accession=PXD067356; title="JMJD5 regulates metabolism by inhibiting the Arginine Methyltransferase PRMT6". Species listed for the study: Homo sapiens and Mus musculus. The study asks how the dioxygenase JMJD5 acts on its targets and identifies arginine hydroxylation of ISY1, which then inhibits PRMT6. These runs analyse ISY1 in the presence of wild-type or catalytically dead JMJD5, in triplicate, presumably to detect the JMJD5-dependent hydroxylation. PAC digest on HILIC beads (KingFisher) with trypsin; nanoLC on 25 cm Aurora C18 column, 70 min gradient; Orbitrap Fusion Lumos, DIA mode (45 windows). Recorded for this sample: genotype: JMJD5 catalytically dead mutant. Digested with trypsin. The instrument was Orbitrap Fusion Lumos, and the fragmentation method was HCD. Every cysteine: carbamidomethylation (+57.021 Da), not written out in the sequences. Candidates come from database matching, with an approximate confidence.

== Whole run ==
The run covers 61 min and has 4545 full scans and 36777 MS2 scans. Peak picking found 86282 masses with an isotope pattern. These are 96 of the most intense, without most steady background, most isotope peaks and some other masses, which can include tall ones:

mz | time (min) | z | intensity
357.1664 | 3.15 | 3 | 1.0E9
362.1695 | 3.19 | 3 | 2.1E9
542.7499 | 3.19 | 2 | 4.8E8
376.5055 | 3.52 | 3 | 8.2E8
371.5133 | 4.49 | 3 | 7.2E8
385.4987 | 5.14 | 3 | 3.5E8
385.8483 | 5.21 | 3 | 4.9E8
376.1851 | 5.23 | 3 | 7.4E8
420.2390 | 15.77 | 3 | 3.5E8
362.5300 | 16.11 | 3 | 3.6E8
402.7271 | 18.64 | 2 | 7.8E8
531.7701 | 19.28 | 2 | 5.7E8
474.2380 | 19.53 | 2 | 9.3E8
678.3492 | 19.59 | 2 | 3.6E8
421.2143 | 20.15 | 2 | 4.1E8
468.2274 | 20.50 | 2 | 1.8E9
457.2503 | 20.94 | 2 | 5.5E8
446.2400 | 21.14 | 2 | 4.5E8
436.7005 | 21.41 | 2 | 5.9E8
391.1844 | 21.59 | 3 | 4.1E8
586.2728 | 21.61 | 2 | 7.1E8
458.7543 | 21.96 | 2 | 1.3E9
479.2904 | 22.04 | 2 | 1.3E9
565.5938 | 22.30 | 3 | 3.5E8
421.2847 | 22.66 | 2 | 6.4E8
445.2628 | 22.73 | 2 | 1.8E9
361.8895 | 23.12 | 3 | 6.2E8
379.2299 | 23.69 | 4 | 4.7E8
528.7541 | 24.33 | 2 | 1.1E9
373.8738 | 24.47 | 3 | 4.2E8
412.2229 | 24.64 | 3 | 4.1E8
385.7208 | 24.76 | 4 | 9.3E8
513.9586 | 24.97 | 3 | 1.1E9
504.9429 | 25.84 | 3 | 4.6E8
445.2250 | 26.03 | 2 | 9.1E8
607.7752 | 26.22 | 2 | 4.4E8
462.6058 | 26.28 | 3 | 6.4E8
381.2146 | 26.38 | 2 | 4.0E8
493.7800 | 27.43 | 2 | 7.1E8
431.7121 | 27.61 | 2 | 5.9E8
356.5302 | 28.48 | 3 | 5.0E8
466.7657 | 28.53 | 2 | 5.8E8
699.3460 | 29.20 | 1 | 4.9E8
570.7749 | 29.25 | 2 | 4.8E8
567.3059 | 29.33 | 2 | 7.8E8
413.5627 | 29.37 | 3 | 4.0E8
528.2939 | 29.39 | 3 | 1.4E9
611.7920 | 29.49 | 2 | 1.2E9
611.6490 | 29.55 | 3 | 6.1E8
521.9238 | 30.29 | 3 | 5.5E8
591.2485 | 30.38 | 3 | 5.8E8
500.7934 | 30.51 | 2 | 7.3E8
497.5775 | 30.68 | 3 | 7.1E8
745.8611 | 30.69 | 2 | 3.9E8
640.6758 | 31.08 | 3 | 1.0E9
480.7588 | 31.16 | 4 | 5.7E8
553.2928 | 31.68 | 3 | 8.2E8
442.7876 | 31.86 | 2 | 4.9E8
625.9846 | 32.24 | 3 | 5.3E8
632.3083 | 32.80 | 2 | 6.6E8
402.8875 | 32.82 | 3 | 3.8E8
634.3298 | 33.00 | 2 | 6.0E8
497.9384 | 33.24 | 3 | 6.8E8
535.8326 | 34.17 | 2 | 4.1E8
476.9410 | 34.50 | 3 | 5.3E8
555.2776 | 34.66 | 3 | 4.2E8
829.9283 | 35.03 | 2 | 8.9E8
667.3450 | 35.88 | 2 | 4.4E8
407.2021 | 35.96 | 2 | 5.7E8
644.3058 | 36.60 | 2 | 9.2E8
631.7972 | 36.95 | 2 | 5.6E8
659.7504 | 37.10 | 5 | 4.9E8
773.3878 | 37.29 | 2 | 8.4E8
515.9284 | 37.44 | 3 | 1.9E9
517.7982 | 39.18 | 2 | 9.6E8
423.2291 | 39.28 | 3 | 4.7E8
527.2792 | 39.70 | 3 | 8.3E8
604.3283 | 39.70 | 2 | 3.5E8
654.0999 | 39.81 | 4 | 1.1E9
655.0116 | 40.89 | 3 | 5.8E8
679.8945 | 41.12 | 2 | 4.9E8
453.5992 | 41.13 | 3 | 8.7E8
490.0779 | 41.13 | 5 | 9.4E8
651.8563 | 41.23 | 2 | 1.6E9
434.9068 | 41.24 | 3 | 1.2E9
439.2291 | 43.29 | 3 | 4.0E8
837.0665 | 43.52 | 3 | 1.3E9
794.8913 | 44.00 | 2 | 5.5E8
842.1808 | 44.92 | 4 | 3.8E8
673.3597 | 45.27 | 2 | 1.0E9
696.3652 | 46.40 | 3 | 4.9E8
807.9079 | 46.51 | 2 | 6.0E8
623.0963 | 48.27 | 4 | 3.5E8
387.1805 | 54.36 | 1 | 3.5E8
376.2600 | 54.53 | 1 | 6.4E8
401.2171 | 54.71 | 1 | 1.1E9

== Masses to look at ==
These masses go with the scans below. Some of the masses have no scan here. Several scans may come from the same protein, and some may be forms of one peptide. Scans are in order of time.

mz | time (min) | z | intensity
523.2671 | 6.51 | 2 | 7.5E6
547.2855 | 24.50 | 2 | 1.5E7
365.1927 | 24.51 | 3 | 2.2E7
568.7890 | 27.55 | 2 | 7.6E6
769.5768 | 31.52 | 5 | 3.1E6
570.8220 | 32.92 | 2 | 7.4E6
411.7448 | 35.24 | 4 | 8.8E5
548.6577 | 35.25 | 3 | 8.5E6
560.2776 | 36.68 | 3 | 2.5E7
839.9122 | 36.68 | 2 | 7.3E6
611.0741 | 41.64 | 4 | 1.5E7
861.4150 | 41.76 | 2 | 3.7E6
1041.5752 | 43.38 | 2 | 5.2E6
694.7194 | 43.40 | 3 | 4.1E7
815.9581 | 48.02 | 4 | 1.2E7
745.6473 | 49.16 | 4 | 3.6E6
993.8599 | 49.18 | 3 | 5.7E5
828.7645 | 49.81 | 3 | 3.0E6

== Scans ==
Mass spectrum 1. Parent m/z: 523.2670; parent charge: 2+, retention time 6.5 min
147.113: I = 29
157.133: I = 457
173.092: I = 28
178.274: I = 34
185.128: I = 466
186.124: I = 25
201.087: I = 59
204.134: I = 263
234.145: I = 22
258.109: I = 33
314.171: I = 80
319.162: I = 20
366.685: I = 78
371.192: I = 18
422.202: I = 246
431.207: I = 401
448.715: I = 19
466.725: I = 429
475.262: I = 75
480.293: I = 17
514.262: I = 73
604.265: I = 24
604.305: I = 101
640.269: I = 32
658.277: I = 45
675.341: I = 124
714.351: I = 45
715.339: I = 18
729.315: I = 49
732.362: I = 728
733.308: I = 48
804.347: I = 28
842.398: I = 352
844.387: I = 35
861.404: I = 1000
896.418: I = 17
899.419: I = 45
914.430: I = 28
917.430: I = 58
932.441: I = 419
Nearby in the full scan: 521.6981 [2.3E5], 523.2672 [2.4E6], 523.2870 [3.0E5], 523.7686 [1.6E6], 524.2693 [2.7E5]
Ion assignments: 147.113 [y1]; 204.134 [y2]; 319.162 [y3]; 475.262 [y4]; 604.305 [y5]; 675.341 [y6]; 732.362 [y7]; 366.685 [y7^2]; 861.404 [y8]; 431.207 [y8^2]; 932.441 [y9]; 466.725 [y9^2]; 185.128 [b2]; 314.171 [b3]; 371.192 [b4]; 842.398 [b8]; 899.419 [b9]; 186.124 [y2-H2O]; 714.351 [y7-H2O]; 715.339 [y7-NH3]; 844.387 [y8-NH3]; 422.202 [y8-H2O^2]; 914.430 [y9-H2O]; 157.133 [a2]; 514.262 [p-H2O^2]; 173.092 [int(AE-CO)]; 201.087 [int(AE)]; 258.109 [int(AEG)]
Sequence: LAEGAERDGK
Match probability: 99%

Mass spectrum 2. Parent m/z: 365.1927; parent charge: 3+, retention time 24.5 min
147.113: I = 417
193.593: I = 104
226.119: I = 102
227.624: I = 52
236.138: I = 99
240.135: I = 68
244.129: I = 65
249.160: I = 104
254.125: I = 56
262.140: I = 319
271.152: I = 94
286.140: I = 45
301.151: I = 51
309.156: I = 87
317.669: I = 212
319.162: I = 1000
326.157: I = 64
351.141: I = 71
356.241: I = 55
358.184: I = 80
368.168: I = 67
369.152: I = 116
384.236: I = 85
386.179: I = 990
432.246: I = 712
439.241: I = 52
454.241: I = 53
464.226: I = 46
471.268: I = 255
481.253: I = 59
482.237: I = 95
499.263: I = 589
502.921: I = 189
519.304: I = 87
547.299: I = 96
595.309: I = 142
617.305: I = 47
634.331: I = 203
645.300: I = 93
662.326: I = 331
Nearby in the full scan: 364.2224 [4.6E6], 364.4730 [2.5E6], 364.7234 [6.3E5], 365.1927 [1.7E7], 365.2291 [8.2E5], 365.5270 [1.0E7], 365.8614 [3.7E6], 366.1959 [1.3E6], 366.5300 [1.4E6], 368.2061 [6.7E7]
Ion assignments: 147.113 [y1]; 262.140 [y2]; 319.162 [y3]; 432.246 [y4]; 595.309 [y5]; 386.179 [b3]; 193.593 [b3^2]; 499.263 [b4]; 662.326 [b5]; 244.129 [y2-H2O]; 301.151 [y3-H2O]; 368.168 [b3-H2O]; 369.152 [b3-NH3]; 481.253 [b4-H2O]; 482.237 [b4-NH3]; 645.300 [b5-NH3]; 358.184 [a3]; 471.268 [a4]; 634.331 [a5]; 271.152 [int(NR)]; 286.140 [int(LGD)]; 384.236 [int(NRL)]; 547.299 [int(NRLY)]
Sequence: DNRLYLGDK
Match probability: 99%

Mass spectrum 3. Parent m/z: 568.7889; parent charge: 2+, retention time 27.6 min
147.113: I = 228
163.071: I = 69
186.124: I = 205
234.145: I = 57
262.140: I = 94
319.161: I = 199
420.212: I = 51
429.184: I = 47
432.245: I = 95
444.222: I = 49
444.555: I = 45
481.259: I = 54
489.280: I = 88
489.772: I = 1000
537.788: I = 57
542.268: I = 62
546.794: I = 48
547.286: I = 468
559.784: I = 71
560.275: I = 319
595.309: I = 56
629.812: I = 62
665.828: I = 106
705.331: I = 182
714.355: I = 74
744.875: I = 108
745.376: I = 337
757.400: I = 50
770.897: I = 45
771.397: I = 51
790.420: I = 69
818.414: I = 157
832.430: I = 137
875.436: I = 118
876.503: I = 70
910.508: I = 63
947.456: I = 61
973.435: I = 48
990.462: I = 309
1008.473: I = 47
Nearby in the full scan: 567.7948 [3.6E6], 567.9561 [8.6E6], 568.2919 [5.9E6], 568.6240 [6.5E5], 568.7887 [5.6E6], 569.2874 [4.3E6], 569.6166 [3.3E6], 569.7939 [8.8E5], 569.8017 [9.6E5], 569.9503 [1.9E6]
Compared with scan 2, the neutral mass is about 43.01 Da heavier. Shared peaks include that scan's y1, y2, y3, y4 and y5. Moved by the same mass: that scan's b3 to 429.184, b4 to 542.268, b5 to 705.331.
Ion assignments: 147.113 [y1]; 262.140 [y2]; 319.161 [y3]; 432.245 [y4]; 595.309 [y5]; 489.772 [y8^2]; 429.184 [b3]; 542.268 [b4]; 705.331 [b5]; 818.414 [b6]; 875.436 [b7]; 990.462 [b8]; 481.259 [y8-NH3^2]; 973.435 [b8-NH3]; 790.420 [a6]; 559.784 [p-H2O^2]; 560.275 [p-NH3^2]
Sequence: [+43.0058]-DNRLYLGDK
Match probability: 85%
Could also be: another sequence or form - 15%

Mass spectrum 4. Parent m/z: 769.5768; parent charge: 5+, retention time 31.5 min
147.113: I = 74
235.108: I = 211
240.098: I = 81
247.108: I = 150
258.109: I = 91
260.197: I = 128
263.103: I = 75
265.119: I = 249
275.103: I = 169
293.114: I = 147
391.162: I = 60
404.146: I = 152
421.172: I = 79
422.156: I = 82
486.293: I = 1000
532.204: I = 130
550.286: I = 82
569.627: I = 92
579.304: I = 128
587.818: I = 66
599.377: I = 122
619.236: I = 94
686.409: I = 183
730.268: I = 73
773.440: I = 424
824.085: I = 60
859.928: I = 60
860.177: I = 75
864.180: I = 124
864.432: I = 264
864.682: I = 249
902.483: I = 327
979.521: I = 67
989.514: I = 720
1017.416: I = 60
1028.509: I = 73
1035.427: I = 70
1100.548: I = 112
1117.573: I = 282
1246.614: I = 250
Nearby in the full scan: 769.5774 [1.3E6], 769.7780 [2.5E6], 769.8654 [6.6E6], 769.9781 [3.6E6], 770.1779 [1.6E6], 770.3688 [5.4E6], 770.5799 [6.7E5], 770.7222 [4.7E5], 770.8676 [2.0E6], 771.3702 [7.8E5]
Ion assignments: 147.113 [y1]; 1028.509 [y19^2]; 263.103 [b2]; 391.162 [b3]; 979.521 [y19-H3PO4^2]; 235.108 [a2]
Sequence: DFQPSRSTAQQELDGKPAS[+79.9663]PTPVIVASHTANKEEK
Match probability: 25%
Could also be: DFQPSRSTAQQELDGKPASPTPVIVAS[+79.9663]HTANKEEK - 10%; DFQPSRSTAQQELDGKPASPT[+79.9663]PVIVASHTANKEEK - 5%; another sequence or form - 60%
Too few site-determining ions to place the modification firmly.

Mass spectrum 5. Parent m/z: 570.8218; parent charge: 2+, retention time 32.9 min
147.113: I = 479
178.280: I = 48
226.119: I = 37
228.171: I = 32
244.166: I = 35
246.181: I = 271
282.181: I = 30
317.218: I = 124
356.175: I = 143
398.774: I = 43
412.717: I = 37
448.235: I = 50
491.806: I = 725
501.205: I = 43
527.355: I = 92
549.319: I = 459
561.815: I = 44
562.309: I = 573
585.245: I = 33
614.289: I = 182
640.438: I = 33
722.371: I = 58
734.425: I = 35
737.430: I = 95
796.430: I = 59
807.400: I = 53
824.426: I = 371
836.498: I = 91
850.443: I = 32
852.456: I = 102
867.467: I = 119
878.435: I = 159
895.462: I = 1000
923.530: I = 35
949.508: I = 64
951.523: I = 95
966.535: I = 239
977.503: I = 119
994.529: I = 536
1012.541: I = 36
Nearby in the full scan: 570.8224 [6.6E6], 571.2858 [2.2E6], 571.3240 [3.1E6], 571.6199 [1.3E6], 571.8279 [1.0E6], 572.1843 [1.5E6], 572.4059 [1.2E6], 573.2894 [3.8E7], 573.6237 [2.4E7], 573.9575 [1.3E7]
Ion assignments: 147.113 [y1]; 246.181 [y2]; 317.218 [y3]; 527.355 [y5]; 640.438 [y6]; 398.774 [y7^2]; 491.806 [y9^2]; 501.205 [b4]; 614.289 [b5]; 356.175 [b6^2]; 824.426 [b7]; 412.717 [b7^2]; 895.462 [b8]; 448.235 [b8^2]; 994.529 [b9]; 228.171 [y2-H2O]; 807.400 [b7-NH3]; 878.435 [b8-NH3]; 977.503 [b9-NH3]; 796.430 [a7]; 867.467 [a8]; 966.535 [a9]; 561.815 [p-H2O^2]; 562.309 [p-NH3^2]; 282.181 [int(PLA)]
Sequence: [+43.0058]-DGERLPLAVK
Match probability: 85%
Could also be: another sequence or form - 15%

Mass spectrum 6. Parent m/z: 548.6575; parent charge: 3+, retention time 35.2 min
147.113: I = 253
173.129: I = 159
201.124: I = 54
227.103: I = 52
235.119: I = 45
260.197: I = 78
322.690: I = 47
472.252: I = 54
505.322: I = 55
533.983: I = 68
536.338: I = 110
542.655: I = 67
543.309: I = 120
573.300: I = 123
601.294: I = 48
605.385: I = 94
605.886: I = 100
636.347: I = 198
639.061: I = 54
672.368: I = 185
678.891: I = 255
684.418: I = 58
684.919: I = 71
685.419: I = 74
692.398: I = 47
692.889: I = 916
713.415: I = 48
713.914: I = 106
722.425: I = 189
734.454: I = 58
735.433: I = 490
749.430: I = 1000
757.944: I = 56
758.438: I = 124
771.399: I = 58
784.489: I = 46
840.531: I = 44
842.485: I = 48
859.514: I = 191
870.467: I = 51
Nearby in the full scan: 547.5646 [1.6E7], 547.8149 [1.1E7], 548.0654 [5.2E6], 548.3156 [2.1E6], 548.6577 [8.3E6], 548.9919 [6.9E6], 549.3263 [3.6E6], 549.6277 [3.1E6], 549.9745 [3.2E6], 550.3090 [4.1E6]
Ion assignments: 147.113 [y1]; 260.197 [y2]; 859.514 [y7]; 536.338 [y9^2]; 722.425 [y12^2]; 201.124 [b2]; 573.300 [b5]; 672.368 [b6]; 543.309 [b10^2]; 636.347 [b11^2]; 692.889 [b12^2]; 749.430 [b13^2]; 784.489 [y6-H2O]; 713.415 [y12-H2O^2]; 713.914 [y12-NH3^2]; 173.129 [a2]; 542.655 [p-H2O^3]; 472.252 [int(VTRD)]
Sequence: TVTRDVIGSRWLIK
Match probability: 99%

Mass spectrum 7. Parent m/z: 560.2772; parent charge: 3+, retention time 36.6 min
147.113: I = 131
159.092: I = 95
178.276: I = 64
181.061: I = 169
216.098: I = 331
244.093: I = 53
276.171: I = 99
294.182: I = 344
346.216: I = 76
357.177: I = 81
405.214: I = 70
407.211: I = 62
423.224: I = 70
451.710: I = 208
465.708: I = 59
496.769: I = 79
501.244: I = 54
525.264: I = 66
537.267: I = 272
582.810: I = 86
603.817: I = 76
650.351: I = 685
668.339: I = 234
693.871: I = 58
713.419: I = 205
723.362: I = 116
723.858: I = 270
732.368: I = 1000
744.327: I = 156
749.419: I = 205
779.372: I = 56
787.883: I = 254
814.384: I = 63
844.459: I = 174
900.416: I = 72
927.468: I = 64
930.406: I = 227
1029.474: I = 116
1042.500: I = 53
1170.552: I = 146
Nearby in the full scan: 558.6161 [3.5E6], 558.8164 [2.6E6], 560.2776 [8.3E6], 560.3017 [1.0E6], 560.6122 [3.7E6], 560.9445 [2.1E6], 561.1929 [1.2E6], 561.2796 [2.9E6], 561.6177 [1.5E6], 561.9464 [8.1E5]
Ion assignments: 147.113 [y1]; 294.182 [y2]; 423.224 [y3]; 537.267 [y4]; 650.351 [y5]; 749.419 [y6]; 603.817 [y9^2]; 668.339 [y10^2]; 732.368 [y11^2]; 216.098 [b2]; 744.327 [b6]; 930.406 [b7]; 465.708 [b7^2]; 1029.474 [b8]; 276.171 [y2-H2O]; 405.214 [y3-H2O]; 723.362 [y11-H2O^2]; 723.858 [y11-NH3^2]; 787.883 [y12-NH3^2]; 244.093 [int(NE)]; 357.177 [int(LNE)]; 159.092 [imm W]
Sequence: SQQERDWVLNEFK
Match probability: 99%

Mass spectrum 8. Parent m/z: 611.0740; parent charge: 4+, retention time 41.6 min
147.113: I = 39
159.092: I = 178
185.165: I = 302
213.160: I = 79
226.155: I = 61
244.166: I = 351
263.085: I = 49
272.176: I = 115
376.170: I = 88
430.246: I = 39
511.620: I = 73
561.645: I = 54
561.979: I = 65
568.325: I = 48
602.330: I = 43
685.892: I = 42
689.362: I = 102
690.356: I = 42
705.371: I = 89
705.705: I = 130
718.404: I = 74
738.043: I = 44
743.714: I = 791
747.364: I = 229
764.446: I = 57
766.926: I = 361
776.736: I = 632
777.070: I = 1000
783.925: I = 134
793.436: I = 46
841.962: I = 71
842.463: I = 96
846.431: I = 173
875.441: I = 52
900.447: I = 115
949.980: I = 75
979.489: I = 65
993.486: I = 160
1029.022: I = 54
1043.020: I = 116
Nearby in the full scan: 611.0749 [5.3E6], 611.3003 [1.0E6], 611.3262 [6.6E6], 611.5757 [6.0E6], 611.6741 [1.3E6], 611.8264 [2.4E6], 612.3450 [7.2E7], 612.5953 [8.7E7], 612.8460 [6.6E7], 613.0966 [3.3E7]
Ion assignments: 147.113 [y1]; 244.166 [y2]; 430.246 [y3]; 602.330 [y5]; 689.362 [y6]; 875.441 [y7]; 705.371 [y17^3]; 743.714 [y18^3]; 776.736 [y19^3]; 213.160 [b2]; 718.404 [b12^2]; 783.925 [b13^2]; 226.155 [y2-H2O]; 185.165 [a2]; 159.092 [imm W]; 705.705 [y17^3 13C]; 777.070 [y19^3 13C]
Sequence: IVDQIRPDRQTLMWSATWPK
Match probability: 99%

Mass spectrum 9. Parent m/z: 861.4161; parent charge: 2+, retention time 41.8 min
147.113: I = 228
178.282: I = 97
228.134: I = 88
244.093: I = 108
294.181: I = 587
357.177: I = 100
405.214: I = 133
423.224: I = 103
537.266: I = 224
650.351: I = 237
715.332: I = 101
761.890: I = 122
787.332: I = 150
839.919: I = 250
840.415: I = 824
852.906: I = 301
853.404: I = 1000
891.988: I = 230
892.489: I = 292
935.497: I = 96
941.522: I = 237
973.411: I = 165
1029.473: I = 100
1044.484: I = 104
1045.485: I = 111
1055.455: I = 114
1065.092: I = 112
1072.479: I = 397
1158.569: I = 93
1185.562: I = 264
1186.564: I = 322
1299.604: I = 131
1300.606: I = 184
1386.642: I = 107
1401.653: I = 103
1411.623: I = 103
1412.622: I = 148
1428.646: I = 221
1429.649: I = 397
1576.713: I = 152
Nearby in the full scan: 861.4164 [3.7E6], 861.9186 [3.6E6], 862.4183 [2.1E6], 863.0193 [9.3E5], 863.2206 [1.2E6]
Compared with scan 7, this peptide measures about 43.01 Da heavier. The peaks in common include scan 7's y1, y2, y3, y4 and y5. Shifted by that mass: that scan's b6 to 787.332, b7 to 973.411, b8 to 1072.479.
Ion assignments: 147.113 [y1]; 294.181 [y2]; 423.224 [y3]; 537.266 [y4]; 650.351 [y5]; 935.497 [y7]; 787.332 [b6]; 973.411 [b7]; 1072.479 [b8]; 1185.562 [b9]; 1299.604 [b10]; 1428.646 [b11]; 405.214 [y3-H2O]; 1055.455 [b8-NH3]; 1411.623 [b11-NH3]; 1044.484 [a8]; 852.906 [p-NH3^2]; 357.177 [int(LNE)]; 1045.485 [a8 13C]; 1186.564 [b9 13C]; 1300.606 [b10 13C]; 1412.622 [b11-NH3 13C]
Sequence: [+43.0058]-SQQERDWVLNEFK
Match probability: 85%
Could also be: another sequence or form - 15%

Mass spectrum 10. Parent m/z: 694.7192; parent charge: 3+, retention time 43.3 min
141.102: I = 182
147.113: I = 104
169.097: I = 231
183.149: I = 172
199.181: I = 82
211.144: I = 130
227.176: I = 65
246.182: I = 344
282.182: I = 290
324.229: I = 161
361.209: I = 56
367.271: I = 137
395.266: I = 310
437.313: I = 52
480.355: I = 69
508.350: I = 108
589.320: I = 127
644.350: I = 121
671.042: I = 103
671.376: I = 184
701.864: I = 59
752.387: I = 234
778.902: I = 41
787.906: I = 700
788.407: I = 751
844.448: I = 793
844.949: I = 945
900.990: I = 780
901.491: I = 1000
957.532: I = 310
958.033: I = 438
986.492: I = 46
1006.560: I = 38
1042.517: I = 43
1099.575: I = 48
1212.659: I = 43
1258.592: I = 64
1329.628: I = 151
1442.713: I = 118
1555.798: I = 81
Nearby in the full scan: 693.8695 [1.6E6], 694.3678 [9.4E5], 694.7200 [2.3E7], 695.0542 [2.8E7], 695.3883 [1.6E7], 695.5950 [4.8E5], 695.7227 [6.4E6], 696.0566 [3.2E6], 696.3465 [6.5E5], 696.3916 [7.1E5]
Ion assignments: 147.113 [y1]; 246.182 [y2]; 361.209 [y3]; 589.320 [y5]; 644.350 [y12^2]; 701.864 [y13^2]; 752.387 [y14^2]; 787.906 [y15^2]; 844.448 [y16^2]; 900.990 [y17^2]; 957.532 [y18^2]; 671.042 [y19^3]; 169.097 [b2]; 282.182 [b3]; 395.266 [b4]; 508.350 [b5]; 1099.575 [y10-H2O]; 778.902 [y15-H2O^2]; 141.102 [a2]; 367.271 [a4]; 480.355 [a5]; 183.149 [int(PI-CO)]; 199.181 [int(IL-CO)]; 211.144 [int(PI)]; 227.176 [int(IL)]; 324.229 [int(PIL)]; 437.313 [int(PILI)]; 671.376 [y19^3 13C]; 788.407 [y15^2 13C]; 844.949 [y16^2 13C]; 901.491 [y17^2 13C]; 958.033 [y18^2 13C]
Sequence: APILIATDVASRGLDVEDVK
Match probability: 99%

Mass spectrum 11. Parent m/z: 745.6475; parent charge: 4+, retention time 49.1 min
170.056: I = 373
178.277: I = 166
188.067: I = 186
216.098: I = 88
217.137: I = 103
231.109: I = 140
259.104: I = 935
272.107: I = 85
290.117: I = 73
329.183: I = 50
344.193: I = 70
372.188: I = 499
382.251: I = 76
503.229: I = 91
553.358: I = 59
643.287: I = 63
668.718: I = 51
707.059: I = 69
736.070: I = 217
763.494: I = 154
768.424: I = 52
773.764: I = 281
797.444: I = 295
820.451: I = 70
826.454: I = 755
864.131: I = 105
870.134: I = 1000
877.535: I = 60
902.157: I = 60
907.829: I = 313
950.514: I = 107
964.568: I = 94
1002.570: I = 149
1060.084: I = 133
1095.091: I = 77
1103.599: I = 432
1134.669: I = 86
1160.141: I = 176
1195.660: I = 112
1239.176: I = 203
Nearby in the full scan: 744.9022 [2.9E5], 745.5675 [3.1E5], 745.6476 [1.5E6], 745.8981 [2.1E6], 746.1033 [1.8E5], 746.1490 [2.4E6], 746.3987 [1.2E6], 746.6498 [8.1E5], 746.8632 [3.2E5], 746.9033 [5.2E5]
Ion assignments: 553.358 [y4]; 763.494 [y6]; 382.251 [y6^2]; 877.535 [y7]; 964.568 [y8]; 1134.669 [y10]; 1002.570 [y17^2]; 668.718 [y17^3]; 1060.084 [y18^2]; 707.059 [y18^3]; 1103.599 [y19^2]; 736.070 [y19^3]; 1160.141 [y20^2]; 773.764 [y20^3]; 216.098 [b3]; 329.183 [b4]; 1095.091 [y19-NH3^2]; 643.287 [b7-H2O]; 372.188 [int(GISN)]
Sequence: SGAIM[+15.9949]ANLSDTEIQREIGISNPLHRLK
Match probability: 90%

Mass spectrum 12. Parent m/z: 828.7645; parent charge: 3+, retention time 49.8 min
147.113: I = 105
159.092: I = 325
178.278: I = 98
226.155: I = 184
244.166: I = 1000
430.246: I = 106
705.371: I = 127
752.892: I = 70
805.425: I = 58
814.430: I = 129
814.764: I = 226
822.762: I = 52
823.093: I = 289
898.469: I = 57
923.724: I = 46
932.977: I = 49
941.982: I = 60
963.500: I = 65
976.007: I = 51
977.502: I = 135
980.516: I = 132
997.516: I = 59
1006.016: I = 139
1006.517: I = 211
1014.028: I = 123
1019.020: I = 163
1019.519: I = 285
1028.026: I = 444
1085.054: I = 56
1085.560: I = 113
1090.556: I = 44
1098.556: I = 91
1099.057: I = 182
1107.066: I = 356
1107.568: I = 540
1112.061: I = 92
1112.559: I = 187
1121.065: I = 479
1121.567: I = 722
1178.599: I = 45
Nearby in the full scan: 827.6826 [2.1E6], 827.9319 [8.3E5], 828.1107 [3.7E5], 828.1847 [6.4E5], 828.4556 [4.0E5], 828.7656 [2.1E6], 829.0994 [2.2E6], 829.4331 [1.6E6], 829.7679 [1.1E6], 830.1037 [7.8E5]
Ion assignments: 147.113 [y1]; 244.166 [y2]; 430.246 [y3]; 752.892 [y12^2]; 705.371 [y17^3]; 980.516 [b8]; 805.425 [b13^2]; 898.469 [b14^2]; 941.982 [b15^2]; 977.502 [b16^2]; 1028.026 [b17^2]; 1121.065 [b18^2]; 226.155 [y2-H2O]; 932.977 [b15-H2O^2]; 1019.020 [b17-H2O^2]; 1019.519 [b17-NH3^2]; 1112.061 [b18-H2O^2]; 1112.559 [b18-NH3^2]; 822.762 [p-H2O^3]; 823.093 [p-NH3^3]; 159.092 [imm W]; 1121.567 [b18^2 13C]
Sequence: [+43.0058]-IVDQIRPDRQTLMWSATWPK
Match probability: 30%
Could also be: another sequence or form - 70%

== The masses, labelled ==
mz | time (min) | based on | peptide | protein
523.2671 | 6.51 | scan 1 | LAEGAERDGK | COPB2
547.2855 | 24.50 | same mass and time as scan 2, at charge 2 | DNRLYLGDK | COPB2
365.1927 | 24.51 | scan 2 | DNRLYLGDK | COPB2
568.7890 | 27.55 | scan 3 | [+43.0058]-DNRLYLGDK | COPB2
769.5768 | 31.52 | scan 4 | DFQPSRSTAQQELDGKPAS[+79.9663]PTPVIVASHTANKEEK (only a guess) | COPB2, if the peptide is right
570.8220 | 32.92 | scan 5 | [+43.0058]-DGERLPLAVK | COPB2
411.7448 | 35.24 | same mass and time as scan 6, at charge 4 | TVTRDVIGSRWLIK | MRPS9
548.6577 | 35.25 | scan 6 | TVTRDVIGSRWLIK | MRPS9
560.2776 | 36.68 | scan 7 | SQQERDWVLNEFK | DDX5
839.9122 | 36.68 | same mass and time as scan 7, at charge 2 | SQQERDWVLNEFK | DDX5
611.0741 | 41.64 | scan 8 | IVDQIRPDRQTLMWSATWPK | DDX5 (or a close relative)
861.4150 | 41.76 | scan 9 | [+43.0058]-SQQERDWVLNEFK | DDX5
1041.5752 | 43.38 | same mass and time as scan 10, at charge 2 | APILIATDVASRGLDVEDVK | DDX5 (or a close relative)
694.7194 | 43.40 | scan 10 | APILIATDVASRGLDVEDVK | DDX5 (or a close relative)
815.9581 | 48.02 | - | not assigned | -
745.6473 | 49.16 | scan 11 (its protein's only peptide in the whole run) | SGAIM[+15.9949]ANLSDTEIQREIGISNPLHRLK | PPFIA3 (rests on one peptide)
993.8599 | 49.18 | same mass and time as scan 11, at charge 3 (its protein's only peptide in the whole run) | SGAIM[+15.9949]ANLSDTEIQREIGISNPLHRLK | PPFIA3 (rests on one peptide)
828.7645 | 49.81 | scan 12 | [+43.0058]-IVDQIRPDRQTLMWSATWPK (only a guess) | DDX5 (or a close relative), if the peptide is right

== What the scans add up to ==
- Scans 1, 2, 3 and 5: 3 peptides of Coatomer subunit beta' (COPB2, P35606). These scans cover residues 337-346, 570-578 and 715-724 of its 906 residues. Scan 4 may belong here too.
- Scans 7, 8, 9 and 10: 3 peptides of Probable ATP-dependent RNA helicase DDX5 (DDX5, P17844). These scans cover residues 265-284, 376-388 and 392-411 of its 614 residues. 2 of the peptides could also come from a close relative. Scan 12 may belong here too.